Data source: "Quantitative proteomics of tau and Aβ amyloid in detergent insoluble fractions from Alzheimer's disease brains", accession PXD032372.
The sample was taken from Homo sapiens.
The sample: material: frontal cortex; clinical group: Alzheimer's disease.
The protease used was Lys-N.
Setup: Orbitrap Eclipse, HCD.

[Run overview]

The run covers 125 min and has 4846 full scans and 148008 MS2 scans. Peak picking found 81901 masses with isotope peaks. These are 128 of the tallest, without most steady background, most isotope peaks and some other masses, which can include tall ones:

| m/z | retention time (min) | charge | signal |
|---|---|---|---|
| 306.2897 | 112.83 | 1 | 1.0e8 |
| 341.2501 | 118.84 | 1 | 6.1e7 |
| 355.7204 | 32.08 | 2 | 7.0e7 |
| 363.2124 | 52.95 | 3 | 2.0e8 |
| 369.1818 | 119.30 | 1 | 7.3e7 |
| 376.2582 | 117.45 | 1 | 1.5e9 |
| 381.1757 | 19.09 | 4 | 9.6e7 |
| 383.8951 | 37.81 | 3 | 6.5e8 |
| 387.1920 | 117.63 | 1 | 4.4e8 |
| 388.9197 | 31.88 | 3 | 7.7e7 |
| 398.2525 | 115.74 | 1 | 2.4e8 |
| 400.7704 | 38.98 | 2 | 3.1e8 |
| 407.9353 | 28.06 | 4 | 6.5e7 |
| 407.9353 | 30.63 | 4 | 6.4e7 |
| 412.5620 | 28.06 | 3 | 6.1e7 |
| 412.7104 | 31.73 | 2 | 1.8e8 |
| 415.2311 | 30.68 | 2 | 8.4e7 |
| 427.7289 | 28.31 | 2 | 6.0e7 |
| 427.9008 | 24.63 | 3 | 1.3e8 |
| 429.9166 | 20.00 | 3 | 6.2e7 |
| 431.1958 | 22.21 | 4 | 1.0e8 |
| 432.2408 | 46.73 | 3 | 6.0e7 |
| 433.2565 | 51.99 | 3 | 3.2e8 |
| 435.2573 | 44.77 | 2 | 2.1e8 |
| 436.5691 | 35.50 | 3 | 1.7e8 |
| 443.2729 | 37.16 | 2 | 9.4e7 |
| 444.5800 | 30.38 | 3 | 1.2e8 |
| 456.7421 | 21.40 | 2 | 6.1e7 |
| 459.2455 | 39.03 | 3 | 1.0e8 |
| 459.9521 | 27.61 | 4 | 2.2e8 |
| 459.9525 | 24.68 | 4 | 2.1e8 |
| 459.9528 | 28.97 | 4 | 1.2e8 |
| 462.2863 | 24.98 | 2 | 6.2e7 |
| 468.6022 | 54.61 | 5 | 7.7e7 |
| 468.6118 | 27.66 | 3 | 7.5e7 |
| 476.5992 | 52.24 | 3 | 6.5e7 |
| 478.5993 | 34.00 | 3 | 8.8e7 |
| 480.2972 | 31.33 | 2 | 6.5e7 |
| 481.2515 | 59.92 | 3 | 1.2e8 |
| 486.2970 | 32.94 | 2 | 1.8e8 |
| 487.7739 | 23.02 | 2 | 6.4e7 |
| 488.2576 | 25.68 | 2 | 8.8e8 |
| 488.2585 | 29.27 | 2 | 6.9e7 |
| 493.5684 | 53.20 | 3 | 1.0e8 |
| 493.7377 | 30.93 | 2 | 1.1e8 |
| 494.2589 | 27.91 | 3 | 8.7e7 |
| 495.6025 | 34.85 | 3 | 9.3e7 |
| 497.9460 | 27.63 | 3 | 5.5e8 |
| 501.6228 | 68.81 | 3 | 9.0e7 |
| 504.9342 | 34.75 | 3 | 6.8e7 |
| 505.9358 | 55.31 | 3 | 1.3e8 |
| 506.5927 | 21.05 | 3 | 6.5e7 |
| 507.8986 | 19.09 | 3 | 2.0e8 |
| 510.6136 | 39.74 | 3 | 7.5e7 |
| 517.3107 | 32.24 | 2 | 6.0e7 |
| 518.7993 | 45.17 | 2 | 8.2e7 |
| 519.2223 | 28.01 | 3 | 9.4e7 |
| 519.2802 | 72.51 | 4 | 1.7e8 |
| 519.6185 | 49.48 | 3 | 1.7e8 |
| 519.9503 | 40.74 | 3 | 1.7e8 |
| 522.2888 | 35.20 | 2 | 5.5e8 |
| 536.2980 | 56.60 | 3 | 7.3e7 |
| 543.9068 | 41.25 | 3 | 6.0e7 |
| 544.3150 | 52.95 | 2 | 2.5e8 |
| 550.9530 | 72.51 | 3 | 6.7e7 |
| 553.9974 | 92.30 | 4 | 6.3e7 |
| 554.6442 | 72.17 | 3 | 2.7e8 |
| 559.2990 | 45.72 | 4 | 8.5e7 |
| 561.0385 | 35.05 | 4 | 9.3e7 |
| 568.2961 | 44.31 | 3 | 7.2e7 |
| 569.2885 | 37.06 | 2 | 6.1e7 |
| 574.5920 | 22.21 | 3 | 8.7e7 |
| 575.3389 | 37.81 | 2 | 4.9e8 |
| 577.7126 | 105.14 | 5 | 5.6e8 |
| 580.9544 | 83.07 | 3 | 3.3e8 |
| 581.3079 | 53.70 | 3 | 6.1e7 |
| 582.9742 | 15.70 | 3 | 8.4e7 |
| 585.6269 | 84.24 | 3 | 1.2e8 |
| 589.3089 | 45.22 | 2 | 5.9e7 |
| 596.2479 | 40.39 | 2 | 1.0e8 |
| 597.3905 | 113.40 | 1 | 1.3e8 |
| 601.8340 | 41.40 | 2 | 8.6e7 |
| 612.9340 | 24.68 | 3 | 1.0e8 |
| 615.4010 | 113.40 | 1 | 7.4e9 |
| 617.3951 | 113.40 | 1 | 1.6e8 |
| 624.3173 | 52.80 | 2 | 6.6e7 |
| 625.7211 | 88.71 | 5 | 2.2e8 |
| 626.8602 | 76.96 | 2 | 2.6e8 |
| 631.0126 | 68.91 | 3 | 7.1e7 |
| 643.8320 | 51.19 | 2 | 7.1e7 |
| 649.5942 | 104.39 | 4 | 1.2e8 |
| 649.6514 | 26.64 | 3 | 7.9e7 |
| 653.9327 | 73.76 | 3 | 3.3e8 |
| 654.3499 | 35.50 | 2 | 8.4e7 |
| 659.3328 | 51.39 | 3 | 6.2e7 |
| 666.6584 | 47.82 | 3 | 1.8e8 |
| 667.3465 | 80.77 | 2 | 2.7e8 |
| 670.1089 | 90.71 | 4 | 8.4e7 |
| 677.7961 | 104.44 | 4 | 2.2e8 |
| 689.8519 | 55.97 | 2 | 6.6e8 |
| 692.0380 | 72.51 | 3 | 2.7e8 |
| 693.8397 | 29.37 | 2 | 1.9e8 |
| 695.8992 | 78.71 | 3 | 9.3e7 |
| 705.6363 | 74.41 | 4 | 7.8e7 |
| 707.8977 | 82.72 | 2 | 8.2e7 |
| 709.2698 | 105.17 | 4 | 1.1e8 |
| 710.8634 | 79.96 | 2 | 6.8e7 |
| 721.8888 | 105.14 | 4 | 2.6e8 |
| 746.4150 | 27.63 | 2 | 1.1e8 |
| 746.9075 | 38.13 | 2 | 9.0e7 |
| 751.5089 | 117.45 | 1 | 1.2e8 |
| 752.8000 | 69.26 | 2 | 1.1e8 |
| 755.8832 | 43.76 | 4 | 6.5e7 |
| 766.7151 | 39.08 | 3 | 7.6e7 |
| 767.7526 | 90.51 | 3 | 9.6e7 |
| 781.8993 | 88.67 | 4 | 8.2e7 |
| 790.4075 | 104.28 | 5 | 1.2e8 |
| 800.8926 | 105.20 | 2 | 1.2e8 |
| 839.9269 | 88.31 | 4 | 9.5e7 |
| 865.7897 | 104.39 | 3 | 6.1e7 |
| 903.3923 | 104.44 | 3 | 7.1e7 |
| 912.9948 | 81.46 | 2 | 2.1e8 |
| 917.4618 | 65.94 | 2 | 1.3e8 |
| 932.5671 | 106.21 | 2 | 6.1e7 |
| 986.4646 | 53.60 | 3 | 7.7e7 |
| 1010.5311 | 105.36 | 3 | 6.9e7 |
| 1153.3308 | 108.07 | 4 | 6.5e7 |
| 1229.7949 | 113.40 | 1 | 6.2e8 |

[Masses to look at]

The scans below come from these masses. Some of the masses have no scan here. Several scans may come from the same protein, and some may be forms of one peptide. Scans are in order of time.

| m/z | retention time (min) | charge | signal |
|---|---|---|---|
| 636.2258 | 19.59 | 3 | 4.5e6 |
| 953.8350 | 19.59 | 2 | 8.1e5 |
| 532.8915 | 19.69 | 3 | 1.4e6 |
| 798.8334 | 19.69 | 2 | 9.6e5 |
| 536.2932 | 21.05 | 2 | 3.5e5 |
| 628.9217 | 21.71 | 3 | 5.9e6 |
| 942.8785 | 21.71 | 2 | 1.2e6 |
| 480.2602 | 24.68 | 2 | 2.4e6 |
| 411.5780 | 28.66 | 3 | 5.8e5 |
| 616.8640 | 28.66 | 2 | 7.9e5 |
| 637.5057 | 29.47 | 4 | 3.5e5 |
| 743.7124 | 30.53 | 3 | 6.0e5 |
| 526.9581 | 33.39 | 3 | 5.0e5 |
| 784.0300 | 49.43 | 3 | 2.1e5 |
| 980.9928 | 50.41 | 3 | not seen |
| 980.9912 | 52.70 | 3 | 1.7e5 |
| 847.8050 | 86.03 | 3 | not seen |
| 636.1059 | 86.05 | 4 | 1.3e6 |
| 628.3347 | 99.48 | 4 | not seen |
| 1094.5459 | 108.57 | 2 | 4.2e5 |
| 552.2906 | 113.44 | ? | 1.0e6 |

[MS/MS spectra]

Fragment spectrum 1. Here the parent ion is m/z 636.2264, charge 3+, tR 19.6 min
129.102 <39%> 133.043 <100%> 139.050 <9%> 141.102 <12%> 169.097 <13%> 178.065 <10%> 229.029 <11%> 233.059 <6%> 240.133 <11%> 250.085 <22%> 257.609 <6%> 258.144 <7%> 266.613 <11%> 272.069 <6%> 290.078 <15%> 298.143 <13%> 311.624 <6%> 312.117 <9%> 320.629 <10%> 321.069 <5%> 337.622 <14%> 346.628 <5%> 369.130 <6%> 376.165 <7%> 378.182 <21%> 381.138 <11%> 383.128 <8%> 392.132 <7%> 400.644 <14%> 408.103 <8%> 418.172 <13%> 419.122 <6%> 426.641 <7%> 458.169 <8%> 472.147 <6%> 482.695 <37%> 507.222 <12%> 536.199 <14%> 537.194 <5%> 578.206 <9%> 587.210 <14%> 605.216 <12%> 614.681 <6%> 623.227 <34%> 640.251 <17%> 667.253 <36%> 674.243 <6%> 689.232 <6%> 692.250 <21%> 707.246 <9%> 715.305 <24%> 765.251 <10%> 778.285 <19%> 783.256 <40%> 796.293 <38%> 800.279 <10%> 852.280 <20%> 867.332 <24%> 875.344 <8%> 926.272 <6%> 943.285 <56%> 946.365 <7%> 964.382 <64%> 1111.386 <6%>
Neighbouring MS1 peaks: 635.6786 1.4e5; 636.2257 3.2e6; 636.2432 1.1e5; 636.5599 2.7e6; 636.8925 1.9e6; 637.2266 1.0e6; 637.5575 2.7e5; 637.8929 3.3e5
Candidate peptides: {"KSC(cam)C(cam)SC(cam)C(cam)PAEC(cam)EKC(cam)A": "very strong"}
Peak labels:
imm C(cam)	133.043
internal PA-CO	141.102
internal PA	169.097
internal EK-H2O	240.133
y2	250.085
internal EK	258.144
internal EC(cam)-H2O	272.069
internal EC(cam)	290.078
b5++	312.117
internal C(cam)C(cam)	321.069
b3	376.165
y3	378.182
b6-H2O++	383.128
b6++	392.132
internal SC(cam)C(cam)	408.103
internal C(cam)EK	418.172
internal EC(cam)E	419.122
internal C(cam)PAE	458.169
b7++	472.147
y8++	482.695
y4	507.222
b4	536.199
internal C(cam)EKC(cam)	578.206
internal PAEC(cam)E	587.210
b5-H2O	605.216
b5	623.227
y5	667.253
internal PAEC(cam)EK	715.305
b12++	765.251
y6-H2O	778.285
b6	783.256
y6	796.293
y7	867.332
b7	943.285
y8-H2O	946.365
y8	964.382
b9	1111.386

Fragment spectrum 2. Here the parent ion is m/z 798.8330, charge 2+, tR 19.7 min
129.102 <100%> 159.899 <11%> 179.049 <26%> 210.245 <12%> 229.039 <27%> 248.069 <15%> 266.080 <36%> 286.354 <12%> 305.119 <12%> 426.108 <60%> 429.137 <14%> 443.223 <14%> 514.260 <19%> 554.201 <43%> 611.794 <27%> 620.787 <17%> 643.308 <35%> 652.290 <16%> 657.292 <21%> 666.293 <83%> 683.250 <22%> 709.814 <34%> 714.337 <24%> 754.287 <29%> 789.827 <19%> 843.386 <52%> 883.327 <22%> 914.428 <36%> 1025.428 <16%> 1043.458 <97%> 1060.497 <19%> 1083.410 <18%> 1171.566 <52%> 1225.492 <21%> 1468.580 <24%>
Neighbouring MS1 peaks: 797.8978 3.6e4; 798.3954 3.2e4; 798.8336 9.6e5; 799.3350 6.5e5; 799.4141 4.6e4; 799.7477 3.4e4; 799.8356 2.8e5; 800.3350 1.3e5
Candidate peptides: {"KGGEAAEAEAEKC(cam)SC(cam)": "very strong"}
Peak labels:
y1	179.049
y2-H2O	248.069
y2	266.080
y3	426.108
b5	443.223
b6	514.260
y4	554.201
b7	643.308
b13-H2O++	657.292
b13++	666.293
y5	683.250
b14++	709.814
b8	714.337
y6	754.287
precursor-H2O++	789.827
b9	843.386
y7	883.327
b10	914.428
b11	1043.458
y9	1083.410
b12	1171.566
y11	1225.492
y14	1468.580

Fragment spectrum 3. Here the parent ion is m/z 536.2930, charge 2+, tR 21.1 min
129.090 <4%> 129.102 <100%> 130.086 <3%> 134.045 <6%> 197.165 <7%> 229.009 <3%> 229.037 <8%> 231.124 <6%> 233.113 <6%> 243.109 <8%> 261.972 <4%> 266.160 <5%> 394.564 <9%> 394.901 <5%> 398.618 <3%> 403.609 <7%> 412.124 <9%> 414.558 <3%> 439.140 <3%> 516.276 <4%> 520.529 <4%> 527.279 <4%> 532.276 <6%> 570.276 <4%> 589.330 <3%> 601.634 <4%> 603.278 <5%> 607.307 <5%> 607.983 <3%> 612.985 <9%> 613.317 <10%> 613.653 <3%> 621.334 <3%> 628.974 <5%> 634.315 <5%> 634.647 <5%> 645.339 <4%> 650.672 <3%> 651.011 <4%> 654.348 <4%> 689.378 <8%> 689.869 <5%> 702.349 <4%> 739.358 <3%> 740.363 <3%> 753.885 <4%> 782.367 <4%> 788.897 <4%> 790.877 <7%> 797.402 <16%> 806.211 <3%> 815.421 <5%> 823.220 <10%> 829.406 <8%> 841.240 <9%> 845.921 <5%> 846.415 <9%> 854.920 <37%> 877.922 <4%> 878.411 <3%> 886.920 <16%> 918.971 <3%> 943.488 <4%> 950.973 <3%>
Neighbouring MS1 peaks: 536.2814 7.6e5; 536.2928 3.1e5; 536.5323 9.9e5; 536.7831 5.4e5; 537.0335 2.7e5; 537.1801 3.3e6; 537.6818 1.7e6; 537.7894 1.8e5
Candidate peptides: {"KQLVSSSVHS": "strong"}
Peak labels:
y2	243.109
precursor-H2O++	527.279
y6	603.278
y7	702.349
y8-H2O	797.402
y8	815.421
y9	943.488

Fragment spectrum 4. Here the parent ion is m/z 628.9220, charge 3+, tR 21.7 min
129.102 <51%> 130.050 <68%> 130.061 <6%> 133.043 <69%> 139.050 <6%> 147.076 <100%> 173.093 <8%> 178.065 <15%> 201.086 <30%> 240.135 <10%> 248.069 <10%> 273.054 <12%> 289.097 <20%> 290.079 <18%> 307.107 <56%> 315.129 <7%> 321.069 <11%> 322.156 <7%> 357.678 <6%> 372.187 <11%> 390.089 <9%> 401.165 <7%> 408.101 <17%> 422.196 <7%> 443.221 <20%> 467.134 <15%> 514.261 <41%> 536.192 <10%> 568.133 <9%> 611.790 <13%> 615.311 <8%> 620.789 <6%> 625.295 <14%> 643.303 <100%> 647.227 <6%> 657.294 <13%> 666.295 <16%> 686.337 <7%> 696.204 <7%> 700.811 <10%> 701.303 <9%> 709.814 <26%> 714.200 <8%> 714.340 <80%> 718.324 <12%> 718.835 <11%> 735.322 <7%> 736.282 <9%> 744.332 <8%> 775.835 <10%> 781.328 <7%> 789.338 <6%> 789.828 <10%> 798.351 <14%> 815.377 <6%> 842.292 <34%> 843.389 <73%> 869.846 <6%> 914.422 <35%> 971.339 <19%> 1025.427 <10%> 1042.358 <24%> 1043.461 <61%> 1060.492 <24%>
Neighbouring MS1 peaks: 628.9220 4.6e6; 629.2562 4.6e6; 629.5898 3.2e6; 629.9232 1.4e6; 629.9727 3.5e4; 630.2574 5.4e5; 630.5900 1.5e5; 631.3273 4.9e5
Relative to scan 2, the neutral mass is about 288.09 Da heavier. The peaks in common include that scan's b6, b7, b8, b9, b10, b11, b13++ and b14++. Shifted by that mass: that scan's y1 to 467.134 (y3 here), y3 to 714.200 (y5 here), y4 to 842.292 (y6 here), y5 to 971.339 (y7 here).
Candidate peptides: {"KGGEAAEAEAEKC(cam)SC(cam)C(cam)Q": "very strong"}
Peak labels:
y1-NH3	130.050
imm C(cam)	133.043
y1	147.076
internal EA-CO	173.093
internal EA	201.086
internal C(cam)S	248.069
y2-H2O	289.097
y2-NH3	290.079
y2	307.107
internal GGEA	315.129
internal C(cam)C(cam)	321.069
b7++	322.156
b8++	357.678
b4	372.187
internal C(cam)SC(cam)-H2O	390.089
internal EAAE	401.165
internal C(cam)SC(cam)	408.101
b9++	422.196
b5	443.221
y3	467.134
b6	514.261
internal KC(cam)SC(cam)	536.192
internal C(cam)SC(cam)C(cam)	568.133
a7	615.311
b7-H2O	625.295
b7	643.303
b13-H2O++	657.294
b13++	666.295
b14-H2O++	700.811
b14-NH3++	701.303
b14++	709.814
y5	714.200
b8	714.340
b15++	789.828
y6	842.292
b9	843.389
b16++	869.846
b10	914.422
y7	971.339
b11	1043.461

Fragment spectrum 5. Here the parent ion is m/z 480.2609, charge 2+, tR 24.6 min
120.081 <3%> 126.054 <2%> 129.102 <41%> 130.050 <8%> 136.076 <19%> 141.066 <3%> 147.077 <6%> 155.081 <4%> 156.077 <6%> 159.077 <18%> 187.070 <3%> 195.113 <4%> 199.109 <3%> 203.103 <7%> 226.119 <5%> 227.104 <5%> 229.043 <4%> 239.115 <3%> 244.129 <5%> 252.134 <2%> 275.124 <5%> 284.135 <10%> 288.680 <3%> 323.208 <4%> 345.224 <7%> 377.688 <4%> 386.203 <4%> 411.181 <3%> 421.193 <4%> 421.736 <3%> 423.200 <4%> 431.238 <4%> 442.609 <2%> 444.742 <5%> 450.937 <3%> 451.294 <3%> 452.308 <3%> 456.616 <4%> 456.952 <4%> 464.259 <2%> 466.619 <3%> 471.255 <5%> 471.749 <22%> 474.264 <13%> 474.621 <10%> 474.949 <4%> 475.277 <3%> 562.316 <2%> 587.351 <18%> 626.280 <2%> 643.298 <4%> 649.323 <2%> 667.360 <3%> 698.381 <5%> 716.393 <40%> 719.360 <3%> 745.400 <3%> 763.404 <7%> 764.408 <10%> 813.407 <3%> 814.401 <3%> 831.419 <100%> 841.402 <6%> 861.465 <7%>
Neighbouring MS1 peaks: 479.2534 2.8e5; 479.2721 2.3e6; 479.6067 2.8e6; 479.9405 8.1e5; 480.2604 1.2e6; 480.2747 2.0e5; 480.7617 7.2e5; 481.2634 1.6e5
Candidate peptides: {"KDELERVA": "very strong"}
Peak labels:
b2-H2O	226.119
b2-NH3	227.104
b2	244.129
y3	345.224
b6-NH3++	377.688
b6++	386.203
precursor-H2O++	471.255
precursor-NH3++	471.749
y4	474.264
y5	587.351
y6-H2O	698.381
y6	716.393
y7-H2O	813.407
y7	831.419

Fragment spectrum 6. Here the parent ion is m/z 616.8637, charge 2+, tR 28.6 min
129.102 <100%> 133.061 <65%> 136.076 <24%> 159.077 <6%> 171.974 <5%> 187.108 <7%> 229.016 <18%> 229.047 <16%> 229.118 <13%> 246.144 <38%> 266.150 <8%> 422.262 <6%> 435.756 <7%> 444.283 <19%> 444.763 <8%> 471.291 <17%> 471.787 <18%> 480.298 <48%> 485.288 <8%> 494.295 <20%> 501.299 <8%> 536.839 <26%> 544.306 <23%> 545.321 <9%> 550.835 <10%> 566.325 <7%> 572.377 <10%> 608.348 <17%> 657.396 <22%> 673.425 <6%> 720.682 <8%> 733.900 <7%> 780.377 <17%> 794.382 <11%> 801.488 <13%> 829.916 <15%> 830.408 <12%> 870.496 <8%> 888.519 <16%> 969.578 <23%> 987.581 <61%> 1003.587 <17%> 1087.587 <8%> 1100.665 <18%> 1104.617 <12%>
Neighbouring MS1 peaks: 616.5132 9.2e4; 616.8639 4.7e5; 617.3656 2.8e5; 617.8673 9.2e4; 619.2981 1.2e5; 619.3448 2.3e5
Candidate peptides: {"KTTIKTGASVLN": "very strong"}
Peak labels:
y1	133.061
internal TG	159.077
internal SV	187.108
y2-NH3	229.118
y2	246.144
b9-H2O++	435.756
b4	444.283
b9++	444.763
b10-H2O++	485.288
b10++	494.295
y11-NH3++	544.306
b11++	550.835
b5	572.377
precursor-NH3++	608.348
b6	673.425
b8	801.488
b9-H2O	870.496
b9	888.519
b10-H2O	969.578
b10	987.581
y10	1003.587
y11-NH3	1087.587
b11	1100.665
y11	1104.617

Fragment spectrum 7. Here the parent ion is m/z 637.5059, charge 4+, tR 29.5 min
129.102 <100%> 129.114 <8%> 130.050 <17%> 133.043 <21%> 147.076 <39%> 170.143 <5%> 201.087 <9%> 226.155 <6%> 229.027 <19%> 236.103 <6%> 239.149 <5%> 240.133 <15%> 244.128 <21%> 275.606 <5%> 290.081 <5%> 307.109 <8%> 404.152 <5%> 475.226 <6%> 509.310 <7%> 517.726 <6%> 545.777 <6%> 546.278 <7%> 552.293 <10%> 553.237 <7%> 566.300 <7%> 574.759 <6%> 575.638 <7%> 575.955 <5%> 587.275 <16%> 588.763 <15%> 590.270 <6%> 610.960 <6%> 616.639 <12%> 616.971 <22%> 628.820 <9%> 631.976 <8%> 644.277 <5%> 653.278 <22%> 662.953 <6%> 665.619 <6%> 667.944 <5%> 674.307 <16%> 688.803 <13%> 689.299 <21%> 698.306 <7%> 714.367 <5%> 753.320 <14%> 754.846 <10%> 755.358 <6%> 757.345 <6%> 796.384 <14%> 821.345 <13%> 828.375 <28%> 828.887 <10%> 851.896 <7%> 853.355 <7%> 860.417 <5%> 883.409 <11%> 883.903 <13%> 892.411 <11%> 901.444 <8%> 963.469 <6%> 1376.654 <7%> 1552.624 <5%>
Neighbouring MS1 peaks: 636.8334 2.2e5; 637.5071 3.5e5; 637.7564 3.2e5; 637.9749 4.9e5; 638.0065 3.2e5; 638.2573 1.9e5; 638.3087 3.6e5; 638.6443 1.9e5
Compared with scan 4, the neutral mass is about 662.25 Da heavier. The peaks in common include scan 4's y1 and y2. Moved by the same mass, divided by the ion's charge: scan 4's b7++ to 653.278 (b12++ here), b8++ to 688.803 (b13++ here), b9++ to 753.320 (b14++ here).
Candidate peptides: {"KDC(cam)VC(cam)KGGEAAEAEAEKC(cam)SC(cam)C(cam)Q": "very strong"}
Peak labels:
y1-NH3	130.050
imm C(cam)	133.043
y1	147.076
b2	244.128
y2-NH3	290.081
y2	307.109
b3	404.152
b9++	517.726
b10++	553.237
b11++	588.763
b12-H2O++	644.277
b12++	653.278
b13++	688.803
b13++ isotope	689.299
b14++	753.320
b16++	853.355

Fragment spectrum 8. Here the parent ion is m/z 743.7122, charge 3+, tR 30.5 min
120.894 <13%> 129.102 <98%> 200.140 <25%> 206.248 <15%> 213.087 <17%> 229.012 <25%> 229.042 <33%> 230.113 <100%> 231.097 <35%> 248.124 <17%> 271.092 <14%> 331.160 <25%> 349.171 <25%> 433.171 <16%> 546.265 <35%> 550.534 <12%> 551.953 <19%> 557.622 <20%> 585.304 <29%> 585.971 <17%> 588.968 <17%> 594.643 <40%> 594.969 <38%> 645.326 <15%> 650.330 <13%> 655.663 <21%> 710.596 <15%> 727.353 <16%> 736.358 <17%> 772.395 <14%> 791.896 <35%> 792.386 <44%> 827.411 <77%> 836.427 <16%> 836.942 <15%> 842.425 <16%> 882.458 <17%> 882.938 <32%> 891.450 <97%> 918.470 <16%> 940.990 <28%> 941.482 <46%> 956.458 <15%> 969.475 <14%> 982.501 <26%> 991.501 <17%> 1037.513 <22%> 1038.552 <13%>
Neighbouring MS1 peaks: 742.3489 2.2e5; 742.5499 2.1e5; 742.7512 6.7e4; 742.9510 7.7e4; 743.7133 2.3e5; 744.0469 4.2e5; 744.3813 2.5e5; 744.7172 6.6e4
Candidate peptides: {"KAPDGYIVKSQHSGNAQVTQT": "strong"}
Peak labels:
b2	200.140
internal PD	213.087
y2-H2O	230.113
y2-NH3	231.097
y2	248.124
y3-H2O	331.160
y3	349.171
internal PDGY	433.171
internal PDGYIV	645.326
b15++	791.896
b16++	827.411
b17-H2O++	882.458
b17-NH3++	882.938
b17++	891.450
b18++	940.990
b19-H2O++	982.501
b19++	991.501

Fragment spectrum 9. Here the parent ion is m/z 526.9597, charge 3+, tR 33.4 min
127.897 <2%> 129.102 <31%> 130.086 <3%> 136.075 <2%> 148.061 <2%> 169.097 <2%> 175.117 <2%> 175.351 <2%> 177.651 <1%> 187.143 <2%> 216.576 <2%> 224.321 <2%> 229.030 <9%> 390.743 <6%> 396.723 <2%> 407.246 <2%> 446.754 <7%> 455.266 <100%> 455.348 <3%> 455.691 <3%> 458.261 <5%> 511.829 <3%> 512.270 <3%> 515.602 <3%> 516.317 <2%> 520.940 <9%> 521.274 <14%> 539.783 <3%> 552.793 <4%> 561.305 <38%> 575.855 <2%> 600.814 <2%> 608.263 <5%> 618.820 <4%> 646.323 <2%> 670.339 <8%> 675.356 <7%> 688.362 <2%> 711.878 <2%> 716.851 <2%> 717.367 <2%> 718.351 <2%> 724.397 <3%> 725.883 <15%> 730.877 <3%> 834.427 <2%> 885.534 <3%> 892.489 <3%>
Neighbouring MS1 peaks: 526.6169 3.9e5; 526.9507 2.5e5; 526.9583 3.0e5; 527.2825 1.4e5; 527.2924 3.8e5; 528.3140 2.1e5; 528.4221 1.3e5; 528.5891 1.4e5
Candidate peptides: {"KTLDPDPAIRRPAE": "strong"}
Peak labels:
y1	148.061
internal PA	169.097
y8-NH3++	446.754
y8++	455.266
b4	458.261
y10-NH3++	552.793
y10++	561.305
y11++	618.820
b6	670.339
y12++	675.356
y13-NH3++	717.367
y13++	725.883
y8-NH3	892.489

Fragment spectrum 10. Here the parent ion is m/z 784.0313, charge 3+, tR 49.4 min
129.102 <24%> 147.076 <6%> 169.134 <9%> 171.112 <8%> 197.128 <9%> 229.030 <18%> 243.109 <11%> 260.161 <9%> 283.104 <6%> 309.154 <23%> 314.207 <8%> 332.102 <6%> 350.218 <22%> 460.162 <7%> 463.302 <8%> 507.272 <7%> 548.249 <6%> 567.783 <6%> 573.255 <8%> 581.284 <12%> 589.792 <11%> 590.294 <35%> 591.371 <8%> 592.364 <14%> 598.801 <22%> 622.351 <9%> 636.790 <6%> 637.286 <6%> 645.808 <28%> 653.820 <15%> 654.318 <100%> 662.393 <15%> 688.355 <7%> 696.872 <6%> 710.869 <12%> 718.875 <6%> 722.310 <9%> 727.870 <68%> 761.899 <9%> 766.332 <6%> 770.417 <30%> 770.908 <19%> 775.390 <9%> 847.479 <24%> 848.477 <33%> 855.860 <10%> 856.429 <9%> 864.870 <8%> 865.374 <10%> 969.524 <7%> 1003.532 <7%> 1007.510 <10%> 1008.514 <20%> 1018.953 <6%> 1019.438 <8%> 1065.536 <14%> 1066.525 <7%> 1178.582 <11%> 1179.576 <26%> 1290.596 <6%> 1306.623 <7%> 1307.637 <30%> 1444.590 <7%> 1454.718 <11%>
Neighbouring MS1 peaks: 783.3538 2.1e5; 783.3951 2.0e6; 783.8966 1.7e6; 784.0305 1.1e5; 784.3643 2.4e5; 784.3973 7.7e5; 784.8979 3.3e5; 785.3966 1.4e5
Candidate peptides: {"KSNSQSDSHDEEVSPTPPNPVV": "weak"}
Peak labels:
y3	314.207
y6	622.351
b13++	722.310
b16-H2O++	855.860
b16++	864.870
b16++ isotope	865.374
b19++	1018.953

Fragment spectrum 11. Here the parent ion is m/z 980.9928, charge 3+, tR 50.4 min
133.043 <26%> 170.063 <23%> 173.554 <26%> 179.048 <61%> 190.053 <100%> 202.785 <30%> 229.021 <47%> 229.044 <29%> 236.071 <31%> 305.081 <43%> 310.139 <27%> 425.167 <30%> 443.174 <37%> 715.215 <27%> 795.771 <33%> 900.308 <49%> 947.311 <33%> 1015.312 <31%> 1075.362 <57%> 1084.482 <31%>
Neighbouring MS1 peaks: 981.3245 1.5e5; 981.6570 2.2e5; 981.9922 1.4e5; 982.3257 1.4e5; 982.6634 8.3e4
Candidate peptides: {"(ac)-M(ox)DPETC(cam)PC(cam)PSGGSC(cam)TC(cam)ADSC(cam)KC(cam)EGC(cam)": "strong"}
Peak labels:
imm C(cam)	133.043
y1	179.048
b1	190.053
y2	236.071
b2	305.081
internal DPET	443.174
y7	900.308
y8	1015.312
y19++	1075.362

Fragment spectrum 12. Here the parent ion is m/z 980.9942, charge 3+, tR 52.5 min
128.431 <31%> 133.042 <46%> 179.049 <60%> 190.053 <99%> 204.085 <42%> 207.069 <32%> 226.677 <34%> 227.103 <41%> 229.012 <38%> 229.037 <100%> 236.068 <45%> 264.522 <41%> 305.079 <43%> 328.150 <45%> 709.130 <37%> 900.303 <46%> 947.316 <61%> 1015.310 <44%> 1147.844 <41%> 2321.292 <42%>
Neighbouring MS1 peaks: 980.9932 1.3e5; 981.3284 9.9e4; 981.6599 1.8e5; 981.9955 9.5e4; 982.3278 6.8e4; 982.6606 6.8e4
The same precursor as scan 11, but 2 min later. The peaks in common include scan 11's b1, b2, y1, y2, y7 and y8.
Candidate peptides: {"(ac)-M(ox)DPETC(cam)PC(cam)PSGGSC(cam)TC(cam)ADSC(cam)KC(cam)EGC(cam)": "strong"}
Peak labels:
imm C(cam)	133.042
y1	179.049
b1	190.053
y2	236.068
b2	305.079
internal PET	328.150
y7	900.303
y8	1015.310

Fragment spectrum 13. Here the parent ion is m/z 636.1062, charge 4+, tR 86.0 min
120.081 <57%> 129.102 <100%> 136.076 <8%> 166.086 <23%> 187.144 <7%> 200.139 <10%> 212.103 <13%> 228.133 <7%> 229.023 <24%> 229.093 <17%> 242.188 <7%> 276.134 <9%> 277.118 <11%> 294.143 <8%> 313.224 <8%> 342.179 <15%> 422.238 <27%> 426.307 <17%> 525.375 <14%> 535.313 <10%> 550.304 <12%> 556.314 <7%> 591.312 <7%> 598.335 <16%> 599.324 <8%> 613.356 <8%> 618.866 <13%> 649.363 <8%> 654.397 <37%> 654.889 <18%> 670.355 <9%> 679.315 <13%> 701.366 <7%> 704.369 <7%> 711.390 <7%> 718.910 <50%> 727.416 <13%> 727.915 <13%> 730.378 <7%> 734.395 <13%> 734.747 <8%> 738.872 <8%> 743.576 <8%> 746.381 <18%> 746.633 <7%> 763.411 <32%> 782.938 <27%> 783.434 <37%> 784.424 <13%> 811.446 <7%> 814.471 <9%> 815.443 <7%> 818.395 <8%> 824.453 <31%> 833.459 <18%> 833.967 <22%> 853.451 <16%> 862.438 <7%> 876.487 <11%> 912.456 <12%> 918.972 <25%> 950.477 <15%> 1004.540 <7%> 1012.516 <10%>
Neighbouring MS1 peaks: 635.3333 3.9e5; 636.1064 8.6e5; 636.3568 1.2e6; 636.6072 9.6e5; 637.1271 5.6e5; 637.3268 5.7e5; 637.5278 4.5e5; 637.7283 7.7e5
Candidate peptides: {"KALIVEPSRELAEQTLNNIKQF": "very strong"}
Peak labels:
imm F	120.081
y1	166.086
b2	200.139
internal LN	228.133
internal NN	229.093
internal IK	242.188
y2-H2O	276.134
y2-NH3	277.118
y2	294.143
b3	313.224
internal LNN	342.179
y3	422.238
b4	426.307
b5	525.375
y4	535.313
b11++	618.866
y5	649.363
b12++	654.397
y12-NH3++	701.366
b13++	718.910
y6-NH3	746.381
y6	763.411
b14++	782.938
b14++ isotope	783.434
b15-H2O++	824.453
b15++	833.459
b15++ isotope	833.967
y7	876.487

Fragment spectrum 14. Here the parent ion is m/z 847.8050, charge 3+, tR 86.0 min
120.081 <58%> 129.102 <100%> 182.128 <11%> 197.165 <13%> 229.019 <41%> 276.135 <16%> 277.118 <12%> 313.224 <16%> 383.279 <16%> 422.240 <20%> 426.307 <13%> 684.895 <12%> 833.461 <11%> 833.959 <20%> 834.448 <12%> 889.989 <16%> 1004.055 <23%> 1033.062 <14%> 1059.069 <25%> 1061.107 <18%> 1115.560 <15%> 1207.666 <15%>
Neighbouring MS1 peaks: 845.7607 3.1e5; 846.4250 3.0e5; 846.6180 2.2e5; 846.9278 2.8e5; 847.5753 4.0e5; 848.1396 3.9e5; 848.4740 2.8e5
The same neutral mass as scan 13, in a different charge state and at about the same time. Shared peaks include scan 13's b3, b4, b15++ and y3.
Candidate peptides: {"KALIVEPSRELAEQTLNNIKQF": "strong"}
Peak labels:
imm F	120.081
b2-H2O	182.128
y2-H2O	276.135
y2-NH3	277.118
b3	313.224
y3	422.240
b4	426.307
b15++	833.461
b15++ isotope	833.959
b18++	1004.055

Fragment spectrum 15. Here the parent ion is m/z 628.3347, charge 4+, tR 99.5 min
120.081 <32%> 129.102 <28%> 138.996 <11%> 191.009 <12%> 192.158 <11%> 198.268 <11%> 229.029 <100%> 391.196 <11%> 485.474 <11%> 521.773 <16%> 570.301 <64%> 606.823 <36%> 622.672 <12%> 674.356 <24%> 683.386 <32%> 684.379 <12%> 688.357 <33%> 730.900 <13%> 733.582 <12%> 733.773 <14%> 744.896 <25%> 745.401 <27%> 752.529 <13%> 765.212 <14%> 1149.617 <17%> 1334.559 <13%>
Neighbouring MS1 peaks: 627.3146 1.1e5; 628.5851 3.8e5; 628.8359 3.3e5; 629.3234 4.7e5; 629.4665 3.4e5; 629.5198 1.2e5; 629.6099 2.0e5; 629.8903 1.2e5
Candidate peptides: {"KEAQTSFLHLGYLPNQLFRTF": "strong"}
Peak labels:
imm F	120.081
b9++	521.773
y4	570.301
b11++	606.823
y15+++	622.672
y5	683.386
b12++	688.357
b13++	744.896
b13++ isotope	745.401

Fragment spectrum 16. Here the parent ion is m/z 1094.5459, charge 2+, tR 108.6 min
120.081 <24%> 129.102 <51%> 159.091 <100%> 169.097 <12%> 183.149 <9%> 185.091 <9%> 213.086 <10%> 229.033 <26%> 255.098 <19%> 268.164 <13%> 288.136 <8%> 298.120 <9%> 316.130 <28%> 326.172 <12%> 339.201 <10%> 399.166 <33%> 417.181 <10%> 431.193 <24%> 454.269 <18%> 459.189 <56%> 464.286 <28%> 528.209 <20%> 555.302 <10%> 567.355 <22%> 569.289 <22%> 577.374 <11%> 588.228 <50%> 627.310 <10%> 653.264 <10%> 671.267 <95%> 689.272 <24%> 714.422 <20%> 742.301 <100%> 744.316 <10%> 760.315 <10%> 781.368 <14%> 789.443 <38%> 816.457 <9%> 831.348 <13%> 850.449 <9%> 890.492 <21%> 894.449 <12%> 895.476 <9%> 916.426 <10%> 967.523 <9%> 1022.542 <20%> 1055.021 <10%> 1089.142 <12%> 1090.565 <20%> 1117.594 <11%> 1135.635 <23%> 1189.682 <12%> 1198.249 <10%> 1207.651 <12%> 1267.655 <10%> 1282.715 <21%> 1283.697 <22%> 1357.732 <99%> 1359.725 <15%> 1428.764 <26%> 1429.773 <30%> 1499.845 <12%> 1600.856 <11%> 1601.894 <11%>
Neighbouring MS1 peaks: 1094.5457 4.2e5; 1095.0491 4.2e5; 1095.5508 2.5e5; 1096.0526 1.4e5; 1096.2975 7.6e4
Candidate peptides: {"(ac)-TEWETAAPAVAETPDIKLFG": "very strong"}
Peak labels:
imm F	120.081
imm W	159.091
internal AP	169.097
internal PD-CO	185.091
internal PD	213.086
b2-H2O	255.098
internal PAV	268.164
internal EW-H2O	298.120
internal EW	316.130
internal PDI	326.172
internal APAV	339.201
a3	431.193
b3	459.189
y4	464.286
internal PAVAET	569.289
y5	577.374
b4	588.228
b5-H2O	671.267
b5	689.272
b6-H2O	742.301
b6	760.315
y7	789.443
b7	831.348
y8	890.492
y10	1090.565
y13	1357.732
y14	1428.764
y14 isotope	1429.773
y16	1600.856

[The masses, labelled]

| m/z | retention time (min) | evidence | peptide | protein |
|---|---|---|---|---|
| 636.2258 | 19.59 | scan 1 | KSC(cam)C(cam)SC(cam)C(cam)PAEC(cam)EKC(cam)A | MT3 |
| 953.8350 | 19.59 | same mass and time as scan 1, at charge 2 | KSC(cam)C(cam)SC(cam)C(cam)PAEC(cam)EKC(cam)A | MT3 |
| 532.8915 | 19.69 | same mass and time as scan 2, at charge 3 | KGGEAAEAEAEKC(cam)SC(cam) | MT3 |
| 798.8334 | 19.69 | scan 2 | KGGEAAEAEAEKC(cam)SC(cam) | MT3 |
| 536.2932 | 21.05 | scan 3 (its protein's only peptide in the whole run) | KQLVSSSVHS | CDC42EP4 (rests on one peptide) |
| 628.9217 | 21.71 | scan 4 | KGGEAAEAEAEKC(cam)SC(cam)C(cam)Q | MT3 |
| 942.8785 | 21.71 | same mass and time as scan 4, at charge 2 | KGGEAAEAEAEKC(cam)SC(cam)C(cam)Q | MT3 |
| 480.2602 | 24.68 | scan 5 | KDELERVA | RPS5 |
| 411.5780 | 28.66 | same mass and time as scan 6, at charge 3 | KTTIKTGASVLN | DDX1 |
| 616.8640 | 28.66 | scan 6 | KTTIKTGASVLN | DDX1 |
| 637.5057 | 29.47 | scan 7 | KDC(cam)VC(cam)KGGEAAEAEAEKC(cam)SC(cam)C(cam)Q | MT3 |
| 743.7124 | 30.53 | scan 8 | KAPDGYIVKSQHSGNAQVTQT | DDX1 |
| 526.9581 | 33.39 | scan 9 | KTLDPDPAIRRPAE | CSE1L |
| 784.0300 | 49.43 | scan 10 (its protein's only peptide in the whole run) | KSNSQSDSHDEEVSPTPPNPVV (uncertain) | PRKAR1B, if the peptide is right (rests on one peptide) |
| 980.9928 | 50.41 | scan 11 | (ac)-M(ox)DPETC(cam)PC(cam)PSGGSC(cam)TC(cam)ADSC(cam)KC(cam)EGC(cam) | MT3 |
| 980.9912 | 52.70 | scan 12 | (ac)-M(ox)DPETC(cam)PC(cam)PSGGSC(cam)TC(cam)ADSC(cam)KC(cam)EGC(cam) | MT3 |
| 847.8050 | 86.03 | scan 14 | KALIVEPSRELAEQTLNNIKQF | DDX1 |
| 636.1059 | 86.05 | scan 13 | KALIVEPSRELAEQTLNNIKQF | DDX1 |
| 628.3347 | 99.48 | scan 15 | KEAQTSFLHLGYLPNQLFRTF | DDX1 |
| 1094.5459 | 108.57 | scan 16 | (ac)-TEWETAAPAVAETPDIKLFG | RPS5 |
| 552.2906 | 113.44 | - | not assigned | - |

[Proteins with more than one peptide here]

- Scans 1, 2, 4, 7, 11 and 12: 5 peptides of Metallothionein-3 (MT3, P25713). These scans cover residues 1-25 and 32-68 of its 68 residues.
- Scans 5 and 16: 2 peptides of Small ribosomal subunit protein uS7 (RPS5, P46782). These scans cover residues 2-21 and 193-200 of its 204 residues.
- Scans 6, 8, 13, 14 and 15: 4 peptides of ATP-dependent RNA helicase DDX1 (DDX1, Q92499). These scans cover residues 78-89, 260-280, 288-309 and 720-740 of its 740 residues.